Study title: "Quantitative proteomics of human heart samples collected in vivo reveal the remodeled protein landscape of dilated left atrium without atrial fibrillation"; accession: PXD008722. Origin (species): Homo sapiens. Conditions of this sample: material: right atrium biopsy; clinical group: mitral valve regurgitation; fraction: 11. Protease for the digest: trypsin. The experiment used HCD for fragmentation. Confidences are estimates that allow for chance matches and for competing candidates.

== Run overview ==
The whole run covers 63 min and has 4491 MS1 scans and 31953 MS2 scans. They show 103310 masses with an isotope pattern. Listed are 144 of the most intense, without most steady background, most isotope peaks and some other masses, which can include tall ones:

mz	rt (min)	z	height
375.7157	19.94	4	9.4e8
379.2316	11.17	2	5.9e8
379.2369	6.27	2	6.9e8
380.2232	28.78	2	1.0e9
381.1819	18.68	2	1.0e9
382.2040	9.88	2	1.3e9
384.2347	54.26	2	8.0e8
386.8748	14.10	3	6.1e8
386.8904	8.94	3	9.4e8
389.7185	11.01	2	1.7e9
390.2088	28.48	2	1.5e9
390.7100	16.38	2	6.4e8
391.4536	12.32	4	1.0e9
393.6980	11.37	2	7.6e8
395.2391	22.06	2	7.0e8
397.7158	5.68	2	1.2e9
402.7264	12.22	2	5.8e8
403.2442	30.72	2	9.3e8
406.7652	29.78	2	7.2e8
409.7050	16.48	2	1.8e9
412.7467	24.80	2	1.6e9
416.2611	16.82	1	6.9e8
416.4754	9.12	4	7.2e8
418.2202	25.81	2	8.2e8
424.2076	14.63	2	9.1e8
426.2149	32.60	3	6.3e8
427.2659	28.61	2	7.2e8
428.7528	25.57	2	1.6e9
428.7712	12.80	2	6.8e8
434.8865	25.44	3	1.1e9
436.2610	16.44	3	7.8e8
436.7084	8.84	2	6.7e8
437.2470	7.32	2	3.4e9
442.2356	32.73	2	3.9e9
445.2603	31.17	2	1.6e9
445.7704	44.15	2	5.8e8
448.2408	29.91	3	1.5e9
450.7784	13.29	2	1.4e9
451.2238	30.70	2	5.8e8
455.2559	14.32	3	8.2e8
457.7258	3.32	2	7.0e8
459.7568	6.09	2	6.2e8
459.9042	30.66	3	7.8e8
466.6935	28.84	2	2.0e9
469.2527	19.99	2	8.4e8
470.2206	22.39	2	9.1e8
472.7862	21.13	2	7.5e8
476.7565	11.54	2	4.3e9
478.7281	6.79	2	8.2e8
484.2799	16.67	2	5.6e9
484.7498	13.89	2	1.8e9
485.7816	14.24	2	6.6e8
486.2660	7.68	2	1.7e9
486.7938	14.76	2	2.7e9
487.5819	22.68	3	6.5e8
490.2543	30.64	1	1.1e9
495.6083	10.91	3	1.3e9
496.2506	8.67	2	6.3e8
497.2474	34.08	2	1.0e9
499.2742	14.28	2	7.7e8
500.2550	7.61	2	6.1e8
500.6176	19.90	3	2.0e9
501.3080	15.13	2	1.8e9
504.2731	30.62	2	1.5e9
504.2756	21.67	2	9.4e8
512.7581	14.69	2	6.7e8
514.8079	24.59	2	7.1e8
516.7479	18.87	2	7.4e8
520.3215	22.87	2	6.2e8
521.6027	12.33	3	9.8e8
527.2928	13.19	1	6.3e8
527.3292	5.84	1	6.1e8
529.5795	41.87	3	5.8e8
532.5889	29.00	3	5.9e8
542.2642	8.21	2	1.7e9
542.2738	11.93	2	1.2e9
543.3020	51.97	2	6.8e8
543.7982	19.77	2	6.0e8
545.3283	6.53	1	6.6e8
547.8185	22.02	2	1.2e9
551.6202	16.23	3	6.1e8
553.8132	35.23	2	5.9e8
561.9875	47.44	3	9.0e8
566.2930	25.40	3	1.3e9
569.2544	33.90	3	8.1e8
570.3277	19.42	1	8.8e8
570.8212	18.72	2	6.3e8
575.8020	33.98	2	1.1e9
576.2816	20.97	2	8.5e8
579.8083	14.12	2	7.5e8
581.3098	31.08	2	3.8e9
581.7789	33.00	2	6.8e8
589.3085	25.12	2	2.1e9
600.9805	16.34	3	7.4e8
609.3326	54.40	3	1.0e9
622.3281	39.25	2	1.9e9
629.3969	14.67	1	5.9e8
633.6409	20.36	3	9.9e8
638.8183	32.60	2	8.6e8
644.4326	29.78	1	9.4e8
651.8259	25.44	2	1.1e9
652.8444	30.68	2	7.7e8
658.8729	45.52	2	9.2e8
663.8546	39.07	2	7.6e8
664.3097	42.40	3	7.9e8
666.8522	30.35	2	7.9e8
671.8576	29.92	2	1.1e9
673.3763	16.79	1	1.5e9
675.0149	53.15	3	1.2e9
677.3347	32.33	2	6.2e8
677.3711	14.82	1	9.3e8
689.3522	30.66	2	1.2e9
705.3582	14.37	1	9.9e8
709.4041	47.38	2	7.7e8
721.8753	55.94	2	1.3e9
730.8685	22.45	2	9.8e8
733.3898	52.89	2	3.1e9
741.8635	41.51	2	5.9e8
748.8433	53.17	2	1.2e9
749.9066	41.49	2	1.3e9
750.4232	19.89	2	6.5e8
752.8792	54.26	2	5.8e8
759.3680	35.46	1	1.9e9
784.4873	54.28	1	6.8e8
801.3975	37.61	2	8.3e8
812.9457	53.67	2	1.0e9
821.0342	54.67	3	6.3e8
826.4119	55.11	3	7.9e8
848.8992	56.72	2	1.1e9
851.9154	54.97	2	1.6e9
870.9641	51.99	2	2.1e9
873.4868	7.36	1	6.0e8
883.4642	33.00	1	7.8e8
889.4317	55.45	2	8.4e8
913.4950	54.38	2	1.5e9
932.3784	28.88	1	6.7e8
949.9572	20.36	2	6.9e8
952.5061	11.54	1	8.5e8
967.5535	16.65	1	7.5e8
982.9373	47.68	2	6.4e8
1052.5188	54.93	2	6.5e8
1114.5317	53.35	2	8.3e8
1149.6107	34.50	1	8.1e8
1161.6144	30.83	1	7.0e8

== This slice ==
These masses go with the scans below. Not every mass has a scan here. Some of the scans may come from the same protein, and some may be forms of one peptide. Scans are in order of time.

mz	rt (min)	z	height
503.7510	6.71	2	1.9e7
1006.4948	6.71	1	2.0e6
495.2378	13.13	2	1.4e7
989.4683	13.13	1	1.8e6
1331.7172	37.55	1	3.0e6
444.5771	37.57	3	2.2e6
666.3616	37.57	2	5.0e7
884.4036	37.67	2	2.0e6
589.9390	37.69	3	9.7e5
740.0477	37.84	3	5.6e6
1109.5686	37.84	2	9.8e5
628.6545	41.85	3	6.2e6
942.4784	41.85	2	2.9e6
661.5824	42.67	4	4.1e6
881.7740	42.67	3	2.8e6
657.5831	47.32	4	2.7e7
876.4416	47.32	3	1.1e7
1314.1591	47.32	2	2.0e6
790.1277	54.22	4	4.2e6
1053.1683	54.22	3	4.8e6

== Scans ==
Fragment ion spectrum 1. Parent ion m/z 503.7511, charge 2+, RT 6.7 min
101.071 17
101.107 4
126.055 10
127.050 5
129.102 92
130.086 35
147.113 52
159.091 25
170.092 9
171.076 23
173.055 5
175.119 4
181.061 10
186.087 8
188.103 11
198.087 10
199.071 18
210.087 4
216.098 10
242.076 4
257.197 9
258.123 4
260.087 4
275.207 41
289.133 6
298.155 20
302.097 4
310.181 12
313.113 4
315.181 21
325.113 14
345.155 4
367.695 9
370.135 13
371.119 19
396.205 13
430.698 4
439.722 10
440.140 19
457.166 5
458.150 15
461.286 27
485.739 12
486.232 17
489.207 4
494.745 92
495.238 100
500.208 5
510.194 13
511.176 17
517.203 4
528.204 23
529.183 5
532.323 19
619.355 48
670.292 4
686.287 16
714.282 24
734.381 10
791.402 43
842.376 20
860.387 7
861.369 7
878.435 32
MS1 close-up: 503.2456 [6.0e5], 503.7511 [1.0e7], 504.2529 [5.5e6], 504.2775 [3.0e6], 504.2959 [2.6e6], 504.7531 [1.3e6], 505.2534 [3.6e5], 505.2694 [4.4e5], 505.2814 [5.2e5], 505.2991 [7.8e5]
Matched peaks: a1 at 101.071, imm. K at 101.107, y1-H2O at 129.102, y1-NH3 at 130.086, y1 at 147.113, imm. W at 159.091, internal-GD at 173.055, a2 at 188.103, b2-H2O at 198.087, b2-NH3 at 199.071, b2 at 216.098, internal-SGD-H2O at 242.076, y2-H2O at 257.197, internal-AW at 258.123, internal-SGD at 260.087, y2 at 275.207, y5²⁺ at 310.181, internal-WK at 315.181, internal-SAW at 345.155, y6²⁺ at 367.695, b4-H2O at 370.135, b4-NH3 at 371.119, y7²⁺ at 396.205, b8²⁺ at 430.698, y8²⁺ at 439.722, b5-H2O at 457.166, b5-NH3 at 458.150, y3 at 461.286, precursor-H2O²⁺ at 494.745, precursor-NH3²⁺ at 495.238, b6-H2O at 528.204, b6-NH3 at 529.183, y4 at 532.323, y5 at 619.355, b7-H2O at 714.282, y6 at 734.381, y7 at 791.402, b8-H2O at 842.376, b8 at 860.387, y8 at 878.435
Candidates, best first:
- QSGDSAWKK, 0.99
From: Titin (TTN, Q8WZ42)

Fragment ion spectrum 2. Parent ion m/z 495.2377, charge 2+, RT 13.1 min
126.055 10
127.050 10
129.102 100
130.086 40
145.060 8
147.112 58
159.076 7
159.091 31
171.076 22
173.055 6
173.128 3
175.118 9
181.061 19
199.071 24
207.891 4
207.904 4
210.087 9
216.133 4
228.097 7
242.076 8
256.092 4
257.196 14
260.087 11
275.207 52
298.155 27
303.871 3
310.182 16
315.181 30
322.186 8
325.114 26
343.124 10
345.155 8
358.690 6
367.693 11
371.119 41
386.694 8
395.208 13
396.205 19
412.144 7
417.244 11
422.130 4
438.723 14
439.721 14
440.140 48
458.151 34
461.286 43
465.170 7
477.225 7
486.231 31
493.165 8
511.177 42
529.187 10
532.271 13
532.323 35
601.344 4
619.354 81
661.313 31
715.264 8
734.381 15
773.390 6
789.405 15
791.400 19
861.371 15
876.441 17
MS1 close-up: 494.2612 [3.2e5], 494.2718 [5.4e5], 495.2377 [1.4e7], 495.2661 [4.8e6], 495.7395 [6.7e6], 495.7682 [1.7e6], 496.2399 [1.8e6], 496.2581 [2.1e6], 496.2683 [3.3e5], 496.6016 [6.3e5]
Compared with scan 1, the neutral mass is about 17.03 Da lighter. The peaks in common include that scan's y4, y5, y5²⁺, y6, y6²⁺, y7, y7²⁺ and y8²⁺. Moved by the same mass: scan 1's b2 to 199.071.
Matched peaks: internal-SG-H2O at 127.050, y1-H2O at 129.102, y1-NH3 at 130.086, internal-SG at 145.060, y1 at 147.112, internal-SA at 159.076, imm. W at 159.091, a2 at 171.076, internal-GD at 173.055, b2-H2O at 181.061, b2 at 199.071, a3 at 228.097, internal-SGD-H2O at 242.076, b3 at 256.092, y2-H2O at 257.196, internal-SGD at 260.087, y2 at 275.207, y5²⁺ at 310.182, internal-WK at 315.181, a4 at 343.124, internal-SAW at 345.155, y6-H2O²⁺ at 358.690, y6²⁺ at 367.693, b4 at 371.119, y7²⁺ at 396.205, y8²⁺ at 439.721, b5-H2O at 440.140, b5 at 458.151, y3 at 461.286, precursor-H2O²⁺ at 486.231, b6-H2O at 511.177, b6 at 529.187, y4 at 532.323, y5-H2O at 601.344, y5 at 619.354, b7 at 715.264, y6 at 734.381, y7-H2O at 773.390, y7 at 791.400
Candidates, best first:
- [-17.0265]-QSGDSAWKK, 0.99
From: Titin (TTN, Q8WZ42)

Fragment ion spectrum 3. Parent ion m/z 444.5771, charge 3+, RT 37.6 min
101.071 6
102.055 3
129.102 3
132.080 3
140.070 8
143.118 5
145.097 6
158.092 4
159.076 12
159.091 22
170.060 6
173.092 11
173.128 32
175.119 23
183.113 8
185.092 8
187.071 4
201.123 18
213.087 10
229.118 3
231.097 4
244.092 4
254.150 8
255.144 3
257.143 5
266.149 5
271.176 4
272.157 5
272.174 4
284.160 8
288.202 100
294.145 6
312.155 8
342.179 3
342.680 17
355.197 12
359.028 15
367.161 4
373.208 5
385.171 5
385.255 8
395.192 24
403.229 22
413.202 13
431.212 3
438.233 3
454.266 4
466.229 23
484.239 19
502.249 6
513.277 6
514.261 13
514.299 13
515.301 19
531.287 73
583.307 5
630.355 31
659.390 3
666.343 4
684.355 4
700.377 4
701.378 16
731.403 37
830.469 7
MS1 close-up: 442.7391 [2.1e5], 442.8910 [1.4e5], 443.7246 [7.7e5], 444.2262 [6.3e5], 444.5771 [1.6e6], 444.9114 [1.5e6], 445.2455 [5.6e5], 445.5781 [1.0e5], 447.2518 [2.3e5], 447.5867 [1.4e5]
Matched peaks: imm. Q at 101.071, a1 at 102.055, internal-TA-CO at 145.097, y1-NH3 at 158.092, internal-TA at 173.092, internal-TV-CO at 173.128, y1 at 175.119, internal-TV-H2O at 183.113, internal-TV at 201.123, b2-H2O at 213.087, internal-DL at 229.118, b2 at 231.097, internal-QD at 244.092, y4-H2O²⁺ at 257.143, y4²⁺ at 266.149, y2-NH3 at 271.176, y2 at 288.202, b3-H2O at 312.155, internal-TVTA at 373.208, y3 at 403.229, b4-H2O at 413.202, b4 at 431.212, b5-H2O at 484.239, b5 at 502.249, y4-H2O at 513.277, y4-NH3 at 514.261, y4 at 531.287, b6-H2O at 583.307, y5 at 630.355, b7-H2O at 684.355, y6 at 731.403, y7 at 830.469
Candidates, best first:
- ETVTAVTVQDLR, 0.99
From: Titin (TTN, Q8WZ42)

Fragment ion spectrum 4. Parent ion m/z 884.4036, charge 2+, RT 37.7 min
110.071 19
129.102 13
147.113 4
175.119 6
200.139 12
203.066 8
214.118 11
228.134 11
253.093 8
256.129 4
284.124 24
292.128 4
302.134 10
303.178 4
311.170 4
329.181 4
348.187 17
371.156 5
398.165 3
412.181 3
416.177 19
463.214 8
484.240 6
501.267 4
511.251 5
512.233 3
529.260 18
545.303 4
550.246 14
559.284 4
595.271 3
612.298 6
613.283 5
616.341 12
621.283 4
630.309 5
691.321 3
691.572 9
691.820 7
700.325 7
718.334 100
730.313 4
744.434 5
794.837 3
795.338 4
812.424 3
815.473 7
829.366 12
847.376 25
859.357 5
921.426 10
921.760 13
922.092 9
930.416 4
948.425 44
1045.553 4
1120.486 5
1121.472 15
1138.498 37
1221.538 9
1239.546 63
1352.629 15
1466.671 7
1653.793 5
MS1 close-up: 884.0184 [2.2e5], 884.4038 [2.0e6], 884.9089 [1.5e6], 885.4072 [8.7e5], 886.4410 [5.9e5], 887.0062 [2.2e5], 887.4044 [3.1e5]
Matched peaks: y1-H2O at 129.102, y1 at 147.113, internal-NL-CO at 200.139, b2 at 203.066, internal-VN at 214.118, internal-NL at 228.134, internal-PAS at 256.129, b3-H2O at 284.124, internal-TW[+3.9949] at 292.128, b3 at 302.134, internal-NLT-H2O at 311.170, internal-NLT at 329.181, y4 at 348.187, internal-PASD at 371.156, b4-H2O at 398.165, b4 at 416.177, y5 at 463.214, a5 at 501.267, b5-H2O at 511.251, b5-NH3 at 512.233, b5 at 529.260, y6 at 550.246, b6-H2O at 612.298, b6-NH3 at 613.283, y7 at 621.283, b6 at 630.309, y8-H2O at 700.325, y8 at 718.334, y9-H2O at 829.366, y9 at 847.376, b8 at 921.426, y10-H2O at 930.416, y10 at 948.425, y11-H2O at 1120.486, y11-NH3 at 1121.472, y11 at 1138.498, y12-H2O at 1221.538, y12 at 1239.546, y13 at 1352.629, y14 at 1466.671
Candidates, best first:
- DSVNLTW[+3.9949]TEPASDGGSK, 0.90
From: Titin (TTN, Q8WZ42)

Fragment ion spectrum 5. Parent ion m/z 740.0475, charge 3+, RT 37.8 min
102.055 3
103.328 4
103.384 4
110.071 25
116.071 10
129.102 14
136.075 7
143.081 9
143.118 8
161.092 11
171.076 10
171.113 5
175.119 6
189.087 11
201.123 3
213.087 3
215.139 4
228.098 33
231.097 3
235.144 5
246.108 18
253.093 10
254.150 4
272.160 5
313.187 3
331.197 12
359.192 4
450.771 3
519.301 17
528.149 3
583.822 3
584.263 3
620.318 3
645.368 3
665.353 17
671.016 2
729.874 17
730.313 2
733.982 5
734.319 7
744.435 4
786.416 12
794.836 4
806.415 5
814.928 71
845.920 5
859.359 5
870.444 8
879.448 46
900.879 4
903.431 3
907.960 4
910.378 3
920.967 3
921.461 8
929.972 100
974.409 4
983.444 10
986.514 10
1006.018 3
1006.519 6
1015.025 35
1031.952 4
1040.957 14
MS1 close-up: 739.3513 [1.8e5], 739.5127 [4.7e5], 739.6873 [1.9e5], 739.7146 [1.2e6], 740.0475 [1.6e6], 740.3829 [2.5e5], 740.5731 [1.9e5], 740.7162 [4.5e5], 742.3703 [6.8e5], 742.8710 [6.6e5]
Matched peaks: imm. E at 102.055, imm. H at 110.071, imm. Y at 136.075, internal-GL-CO at 143.118, a2 at 161.092, b2-H2O at 171.076, internal-GL at 171.113, y1 at 175.119, b2 at 189.087, internal-VT at 201.123, internal-TE-H2O at 213.087, internal-LT at 215.139, b3-H2O at 228.098, internal-TE at 231.097, b3 at 246.108, internal-TGL-H2O at 254.150, internal-TGL at 272.160, a4 at 331.197, b4 at 359.192, y8²⁺ at 450.771, y9²⁺ at 519.301, y10²⁺ at 583.822, y6 at 645.368, y11²⁺ at 665.353, y12²⁺ at 729.874, y7 at 744.435, y13²⁺ at 786.416, y14-NH3²⁺ at 806.415, y14²⁺ at 814.928, y15-H2O²⁺ at 870.444, y15²⁺ at 879.448, y16-NH3²⁺ at 921.461, y16²⁺ at 929.972, y17²⁺ at 986.514, y18-H2O²⁺ at 1006.018, y18-NH3²⁺ at 1006.519, y18²⁺ at 1015.025
Candidates, best first:
- STGLTEGLEYEHRVTAINAR selected as M+1, 0.99
From: Titin (TTN, Q8WZ42)

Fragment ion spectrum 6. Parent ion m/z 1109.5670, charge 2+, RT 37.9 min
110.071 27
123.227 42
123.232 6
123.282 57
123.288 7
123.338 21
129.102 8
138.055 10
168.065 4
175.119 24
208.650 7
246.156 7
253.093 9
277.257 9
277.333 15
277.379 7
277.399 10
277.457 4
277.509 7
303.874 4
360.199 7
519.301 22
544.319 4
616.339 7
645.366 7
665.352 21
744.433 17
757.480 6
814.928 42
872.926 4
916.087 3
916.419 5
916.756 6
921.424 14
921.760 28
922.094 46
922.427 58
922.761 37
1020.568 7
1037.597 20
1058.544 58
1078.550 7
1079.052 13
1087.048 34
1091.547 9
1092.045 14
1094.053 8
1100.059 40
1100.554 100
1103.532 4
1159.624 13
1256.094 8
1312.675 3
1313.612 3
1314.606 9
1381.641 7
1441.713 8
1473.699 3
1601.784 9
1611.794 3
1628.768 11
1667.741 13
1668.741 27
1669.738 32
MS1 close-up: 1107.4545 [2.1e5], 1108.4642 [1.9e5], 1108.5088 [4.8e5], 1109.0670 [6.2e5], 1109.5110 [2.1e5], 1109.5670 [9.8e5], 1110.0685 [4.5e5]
Matched peaks: imm. H at 110.071, y1 at 175.119, y2 at 246.156, y3 at 360.199, y5 at 544.319, y6 at 645.366, y11²⁺ at 665.352, y7 at 744.433, y14²⁺ at 814.928, b16²⁺ at 872.926, y9-NH3 at 1020.568, y9 at 1037.597, precursor-H2O²⁺ at 1100.059, precursor-NH3²⁺ at 1100.554, y11-NH3 at 1312.675, y12-NH3 at 1441.713, b13 at 1473.699
Candidates, best first:
- STGLTEGLEYEHRVTAINAR selected as M+1, 0.99
From: Titin (TTN, Q8WZ42)

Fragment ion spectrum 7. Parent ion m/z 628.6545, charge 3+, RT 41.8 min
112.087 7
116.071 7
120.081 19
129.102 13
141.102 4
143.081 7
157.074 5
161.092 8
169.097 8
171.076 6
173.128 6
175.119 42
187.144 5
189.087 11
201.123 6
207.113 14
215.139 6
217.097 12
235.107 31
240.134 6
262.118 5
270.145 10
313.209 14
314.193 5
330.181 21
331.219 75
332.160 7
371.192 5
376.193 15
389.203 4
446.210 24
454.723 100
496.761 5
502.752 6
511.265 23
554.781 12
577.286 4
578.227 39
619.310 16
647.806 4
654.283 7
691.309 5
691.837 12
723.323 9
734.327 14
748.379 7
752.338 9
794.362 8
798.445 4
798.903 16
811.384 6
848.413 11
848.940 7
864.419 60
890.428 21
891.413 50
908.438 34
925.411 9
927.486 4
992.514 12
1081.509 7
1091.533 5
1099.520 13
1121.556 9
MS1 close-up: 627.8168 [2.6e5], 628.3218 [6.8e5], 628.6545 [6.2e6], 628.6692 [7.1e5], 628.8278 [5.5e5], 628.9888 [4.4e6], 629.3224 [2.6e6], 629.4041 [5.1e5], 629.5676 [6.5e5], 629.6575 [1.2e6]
Matched peaks: imm. R-NH3 at 112.087, a2 at 161.092, b2-H2O at 171.076, y1 at 175.119, b2 at 189.087, b3-H2O at 270.145, b4-H2O at 371.192, y4 at 376.193, b4 at 389.203, y9²⁺ at 496.761, y11-NH3²⁺ at 647.806, y6 at 654.283, y12²⁺ at 691.837, y13²⁺ at 748.379, y14²⁺ at 798.903, y8 at 864.419, y9 at 992.514, y10 at 1121.556
Candidates, best first:
- STVTLAW[+3.9949]EKPLYDGGSR, 0.85
From: Titin (TTN, Q8WZ42)

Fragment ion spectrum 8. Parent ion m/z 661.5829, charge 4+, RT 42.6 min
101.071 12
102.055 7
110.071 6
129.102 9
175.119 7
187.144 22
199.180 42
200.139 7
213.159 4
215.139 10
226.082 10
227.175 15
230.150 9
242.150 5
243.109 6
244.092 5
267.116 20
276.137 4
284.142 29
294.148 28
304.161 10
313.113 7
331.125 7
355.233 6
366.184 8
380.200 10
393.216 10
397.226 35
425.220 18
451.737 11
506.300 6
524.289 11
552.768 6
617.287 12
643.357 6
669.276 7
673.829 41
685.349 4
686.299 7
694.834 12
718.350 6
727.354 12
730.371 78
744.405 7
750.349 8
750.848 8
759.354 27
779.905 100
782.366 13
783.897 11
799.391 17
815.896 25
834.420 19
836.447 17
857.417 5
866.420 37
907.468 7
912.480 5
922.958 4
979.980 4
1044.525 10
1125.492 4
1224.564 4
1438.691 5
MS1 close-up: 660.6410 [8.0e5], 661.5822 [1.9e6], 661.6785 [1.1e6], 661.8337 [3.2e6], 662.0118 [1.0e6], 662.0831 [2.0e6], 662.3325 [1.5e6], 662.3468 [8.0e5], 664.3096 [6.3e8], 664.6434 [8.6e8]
Matched peaks: imm. Q at 101.071, imm. E at 102.055, imm. H at 110.071, y1-H2O at 129.102, a2 at 199.180, b2 at 227.175, y2-CH4SO at 230.150, y2-H2O at 276.137, y2 at 294.148, internal-NSE-H2O at 313.113, internal-NSE at 331.125, b3 at 355.233, y3 at 393.216, y4 at 506.300, y5 at 643.357, b6 at 685.349, y11²⁺ at 694.834, y12-CH4SO²⁺ at 727.354, y6 at 744.405, y12-H2O²⁺ at 750.349, y12-NH3²⁺ at 750.848, y12²⁺ at 759.354, b7-NH3 at 782.366, y13-CH4SO²⁺ at 783.897, b7 at 799.391, y13²⁺ at 815.896, y14-CH4SO²⁺ at 834.420, y14-H2O²⁺ at 857.417, y14²⁺ at 866.420, y7 at 907.468, b8 at 912.480, y15²⁺ at 922.958, y16²⁺ at 979.980, y8 at 1044.525
Candidates, best first:
- LLQNSENITIENTEHYTHLVM[+15.9949]K, 0.99
From: Titin (TTN, Q8WZ42)

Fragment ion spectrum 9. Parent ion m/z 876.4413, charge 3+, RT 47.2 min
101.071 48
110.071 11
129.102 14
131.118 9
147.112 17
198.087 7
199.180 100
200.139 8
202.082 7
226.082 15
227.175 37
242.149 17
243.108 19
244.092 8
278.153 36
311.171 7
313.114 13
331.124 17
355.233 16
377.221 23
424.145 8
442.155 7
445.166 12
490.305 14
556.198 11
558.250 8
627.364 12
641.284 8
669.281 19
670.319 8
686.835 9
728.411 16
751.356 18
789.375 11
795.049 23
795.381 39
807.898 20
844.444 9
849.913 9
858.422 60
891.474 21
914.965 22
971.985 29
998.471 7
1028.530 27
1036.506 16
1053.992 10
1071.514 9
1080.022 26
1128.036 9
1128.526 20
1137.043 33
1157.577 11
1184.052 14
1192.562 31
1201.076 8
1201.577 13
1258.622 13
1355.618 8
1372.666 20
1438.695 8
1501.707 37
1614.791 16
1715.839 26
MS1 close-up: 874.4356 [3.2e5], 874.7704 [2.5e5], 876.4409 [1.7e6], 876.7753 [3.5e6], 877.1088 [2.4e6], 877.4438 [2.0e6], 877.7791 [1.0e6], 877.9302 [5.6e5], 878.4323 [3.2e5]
Against scan 8, the neutral mass is about 16.00 Da lighter. Shared peaks include that scan's b2 and b3. Moved by the same mass: that scan's y2 to 278.153, y3 to 377.221, y4 to 490.305, y5 to 627.364, y6 to 728.411.
Matched peaks: imm. Q at 101.071, imm. H at 110.071, y1-H2O at 129.102, y1 at 147.112, a2 at 199.180, internal-NS at 202.082, internal-EN-H2O at 226.082, b2 at 227.175, internal-LQ at 242.149, internal-QN at 243.108, internal-EN at 244.092, y2 at 278.153, internal-NSE-H2O at 313.114, internal-NSE at 331.124, b3 at 355.233, y3 at 377.221, internal-NSEN at 445.166, y4 at 490.305, y5 at 627.364, y11²⁺ at 686.835, y6 at 728.411, y12²⁺ at 751.356, y13²⁺ at 807.898, y14-NH3²⁺ at 849.913, y14²⁺ at 858.422, y7 at 891.474, y15²⁺ at 914.965, y16²⁺ at 971.985, y8 at 1028.530, y17²⁺ at 1036.506, y18-NH3²⁺ at 1071.514, y18²⁺ at 1080.022, y19-H2O²⁺ at 1128.036, y19-NH3²⁺ at 1128.526, y19²⁺ at 1137.043, y9 at 1157.577, y20-NH3²⁺ at 1192.562, y20²⁺ at 1201.076, y20²⁺+i at 1201.577, y10 at 1258.622, y11 at 1372.666, y12 at 1501.707, y13 at 1614.791, y14 at 1715.839
Candidates, best first:
- LLQNSENITIENTEHYTHLVMK, 0.99
From: Titin (TTN, Q8WZ42)

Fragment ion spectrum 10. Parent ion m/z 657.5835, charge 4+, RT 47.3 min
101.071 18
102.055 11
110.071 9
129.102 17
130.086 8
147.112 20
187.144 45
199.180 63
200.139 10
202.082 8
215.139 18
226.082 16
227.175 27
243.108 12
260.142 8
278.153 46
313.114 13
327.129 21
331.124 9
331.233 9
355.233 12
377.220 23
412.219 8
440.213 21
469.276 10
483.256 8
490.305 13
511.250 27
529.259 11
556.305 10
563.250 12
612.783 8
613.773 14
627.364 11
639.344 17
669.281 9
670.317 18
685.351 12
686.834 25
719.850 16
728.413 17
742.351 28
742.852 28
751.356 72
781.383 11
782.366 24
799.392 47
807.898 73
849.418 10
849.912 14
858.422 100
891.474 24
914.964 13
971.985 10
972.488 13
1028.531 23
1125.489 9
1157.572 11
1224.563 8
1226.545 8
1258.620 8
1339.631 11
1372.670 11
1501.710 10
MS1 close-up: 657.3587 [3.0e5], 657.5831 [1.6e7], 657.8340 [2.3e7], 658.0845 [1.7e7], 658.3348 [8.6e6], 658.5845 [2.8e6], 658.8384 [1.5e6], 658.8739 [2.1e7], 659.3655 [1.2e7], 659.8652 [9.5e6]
The same neutral mass as scan 9, in a different charge state and at about the same time. Shared peaks include that scan's y11, y11²⁺, y12, y12²⁺, y13²⁺, y14²⁺, y15²⁺ and y16²⁺.
Matched peaks: imm. Q at 101.071, imm. E at 102.055, imm. H at 110.071, y1-H2O at 129.102, y1-NH3 at 130.086, y1 at 147.112, internal-IT-CO at 187.144, a2 at 199.180, internal-NS at 202.082, internal-IT at 215.139, b2 at 227.175, internal-QN at 243.108, y2-H2O at 260.142, y2 at 278.153, internal-NSE-H2O at 313.114, internal-NSE at 331.124, b3 at 355.233, y3 at 377.220, b4 at 469.276, y4 at 490.305, b5 at 556.305, y5 at 627.364, b6 at 685.351, y11²⁺ at 686.834, y6 at 728.413, y12-H2O²⁺ at 742.351, y12-H2O²⁺+i at 742.852, y12²⁺ at 751.356, b7-H2O at 781.383, b7-NH3 at 782.366, b7 at 799.392, y13²⁺ at 807.898, y14-H2O²⁺ at 849.418, y14-NH3²⁺ at 849.912, y14²⁺ at 858.422, y7 at 891.474, y15²⁺ at 914.964, y16²⁺ at 971.985, y16²⁺+i at 972.488, y8 at 1028.531, y9 at 1157.572, y10 at 1258.620, y11 at 1372.670, y12 at 1501.710
Candidates, best first:
- LLQNSENITIENTEHYTHLVMK, 0.99
From: Titin (TTN, Q8WZ42)

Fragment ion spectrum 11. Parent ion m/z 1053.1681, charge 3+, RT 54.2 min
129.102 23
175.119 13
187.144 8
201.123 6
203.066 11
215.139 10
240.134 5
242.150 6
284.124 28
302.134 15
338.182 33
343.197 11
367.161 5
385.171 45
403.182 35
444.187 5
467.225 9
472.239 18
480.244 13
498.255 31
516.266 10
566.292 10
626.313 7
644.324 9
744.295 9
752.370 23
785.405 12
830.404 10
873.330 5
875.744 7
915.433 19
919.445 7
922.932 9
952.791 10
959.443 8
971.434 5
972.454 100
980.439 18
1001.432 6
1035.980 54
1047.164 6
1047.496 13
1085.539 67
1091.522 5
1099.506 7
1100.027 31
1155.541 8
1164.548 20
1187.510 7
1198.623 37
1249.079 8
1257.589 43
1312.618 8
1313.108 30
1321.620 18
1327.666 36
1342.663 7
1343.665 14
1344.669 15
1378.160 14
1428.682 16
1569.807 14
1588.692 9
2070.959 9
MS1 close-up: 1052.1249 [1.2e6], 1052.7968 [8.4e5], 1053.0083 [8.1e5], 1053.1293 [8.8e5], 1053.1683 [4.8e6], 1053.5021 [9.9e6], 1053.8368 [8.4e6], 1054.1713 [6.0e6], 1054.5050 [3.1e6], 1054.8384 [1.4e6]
Matched peaks: y1 at 175.119, internal-TL-CO at 187.144, internal-VT at 201.123, b2 at 203.066, internal-TL at 215.139, internal-LQ at 242.150, b3-H2O at 284.124, b3 at 302.134, y2 at 338.182, internal-TLQ at 343.197, b4-H2O at 385.171, b4 at 403.182, internal-QWE at 444.187, y3 at 467.225, b5-H2O at 498.255, b5 at 516.266, y4 at 566.292, b6-H2O at 626.313, b6 at 644.324, y5 at 752.370, y13²⁺ at 785.405, b7 at 830.404, y6 at 915.433, y15²⁺ at 922.932, y23³⁺ at 952.791, b8 at 959.443, b17-H2O²⁺ at 971.434, y7 at 972.454, b17²⁺ at 980.439, y17²⁺ at 1035.980, precursor-H2O³⁺ at 1047.164, precursor-NH3³⁺ at 1047.496, y8 at 1085.539, y18-NH3²⁺ at 1091.522, y18²⁺ at 1100.027, y19-H2O²⁺ at 1155.541, y19²⁺ at 1164.548, y9 at 1198.623, y20-NH3²⁺ at 1249.079, y20²⁺ at 1257.589, y21-H2O²⁺ at 1312.618, y21-NH3²⁺ at 1313.108, y21²⁺ at 1321.620, y10 at 1327.666, y22²⁺ at 1378.160, y23²⁺ at 1428.682, y13 at 1569.807, b13 at 1588.692, y17 at 2070.959
Candidates, best first:
- DSVTLQWEKPEC[+57.0215]DGGKEILGYWVEYR, 0.99
From: Titin (TTN, Q8WZ42)

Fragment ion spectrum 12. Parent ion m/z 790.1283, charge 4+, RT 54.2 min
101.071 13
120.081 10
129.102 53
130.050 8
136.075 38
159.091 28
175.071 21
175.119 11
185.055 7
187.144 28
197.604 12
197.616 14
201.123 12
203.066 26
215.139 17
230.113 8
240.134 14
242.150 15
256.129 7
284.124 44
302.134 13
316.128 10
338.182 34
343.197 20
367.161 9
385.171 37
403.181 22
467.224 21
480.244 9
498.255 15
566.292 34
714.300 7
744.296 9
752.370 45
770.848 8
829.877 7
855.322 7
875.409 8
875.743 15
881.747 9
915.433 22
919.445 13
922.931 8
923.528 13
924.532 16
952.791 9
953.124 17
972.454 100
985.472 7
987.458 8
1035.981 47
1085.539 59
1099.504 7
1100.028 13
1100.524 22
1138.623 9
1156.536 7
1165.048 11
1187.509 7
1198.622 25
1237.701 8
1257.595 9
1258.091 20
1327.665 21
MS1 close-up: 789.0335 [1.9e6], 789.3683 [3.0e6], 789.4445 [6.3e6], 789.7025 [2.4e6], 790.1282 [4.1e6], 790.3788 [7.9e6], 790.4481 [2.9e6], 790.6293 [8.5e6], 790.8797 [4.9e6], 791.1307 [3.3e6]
The same neutral mass as scan 11, at another charge and at about the same time. The peaks in common include that scan's y8, y9, y10, y15²⁺, y17²⁺, y18²⁺, y20²⁺ and y23³⁺.
Matched peaks: imm. Q at 101.071, imm. Y at 136.075, imm. W at 159.091, a2 at 175.071, y1 at 175.119, b2-H2O at 185.055, internal-TL-CO at 187.144, internal-VT at 201.123, b2 at 203.066, internal-TL at 215.139, internal-LQ at 242.150, b3-H2O at 284.124, b3 at 302.134, internal-WE at 316.128, y2 at 338.182, internal-TLQ at 343.197, b4-H2O at 385.171, b4 at 403.181, y3 at 467.224, b5-H2O at 498.255, y4 at 566.292, y5 at 752.370, y6 at 915.433, y15²⁺ at 922.931, y23³⁺ at 952.791, y23³⁺+i at 953.124, y7 at 972.454, y16²⁺ at 987.458, y17²⁺ at 1035.981, y8 at 1085.539, y18²⁺ at 1100.028, y18²⁺+i at 1100.524, y9 at 1198.622, y20²⁺ at 1257.595, y20²⁺+i at 1258.091, y10 at 1327.665
Candidates, best first:
- DSVTLQWEKPEC[+57.0215]DGGKEILGYWVEYR, 0.99
From: Titin (TTN, Q8WZ42)

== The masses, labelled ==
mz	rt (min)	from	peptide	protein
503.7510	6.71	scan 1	QSGDSAWKK	TTN
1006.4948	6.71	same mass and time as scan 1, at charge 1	QSGDSAWKK	TTN
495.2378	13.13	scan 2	[-17.0265]-QSGDSAWKK	TTN
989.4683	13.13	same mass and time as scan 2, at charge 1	[-17.0265]-QSGDSAWKK	TTN
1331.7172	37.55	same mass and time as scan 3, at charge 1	ETVTAVTVQDLR	TTN
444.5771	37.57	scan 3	ETVTAVTVQDLR	TTN
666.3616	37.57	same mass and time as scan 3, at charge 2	ETVTAVTVQDLR	TTN
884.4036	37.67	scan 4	DSVNLTW[+3.9949]TEPASDGGSK	TTN
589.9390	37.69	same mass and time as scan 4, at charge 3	DSVNLTW[+3.9949]TEPASDGGSK	TTN
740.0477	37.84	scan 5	STGLTEGLEYEHRVTAINAR selected as M+1	TTN
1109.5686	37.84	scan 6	STGLTEGLEYEHRVTAINAR selected as M+1	TTN
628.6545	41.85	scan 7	STVTLAW[+3.9949]EKPLYDGGSR	TTN
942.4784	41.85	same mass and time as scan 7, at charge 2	STVTLAW[+3.9949]EKPLYDGGSR	TTN
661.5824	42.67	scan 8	LLQNSENITIENTEHYTHLVM[+15.9949]K	TTN
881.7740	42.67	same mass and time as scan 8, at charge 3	LLQNSENITIENTEHYTHLVM[+15.9949]K	TTN
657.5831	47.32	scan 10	LLQNSENITIENTEHYTHLVMK	TTN
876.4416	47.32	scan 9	LLQNSENITIENTEHYTHLVMK	TTN
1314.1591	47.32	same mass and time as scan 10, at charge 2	LLQNSENITIENTEHYTHLVMK	TTN
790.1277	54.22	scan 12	DSVTLQWEKPEC[+57.0215]DGGKEILGYWVEYR	TTN
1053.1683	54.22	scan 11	DSVTLQWEKPEC[+57.0215]DGGKEILGYWVEYR	TTN

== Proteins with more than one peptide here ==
- Scans 1, 2, 3, 4, 5, 6, 7, 8, 9, 10, 11 and 12: 7 peptides of Titin (TTN, Q8WZ42). These scans cover residues 30576-30592, 30649-30660, 30920-30939, 31372-31406, 31595-31616 and 32063-32079 of its 34350 residues.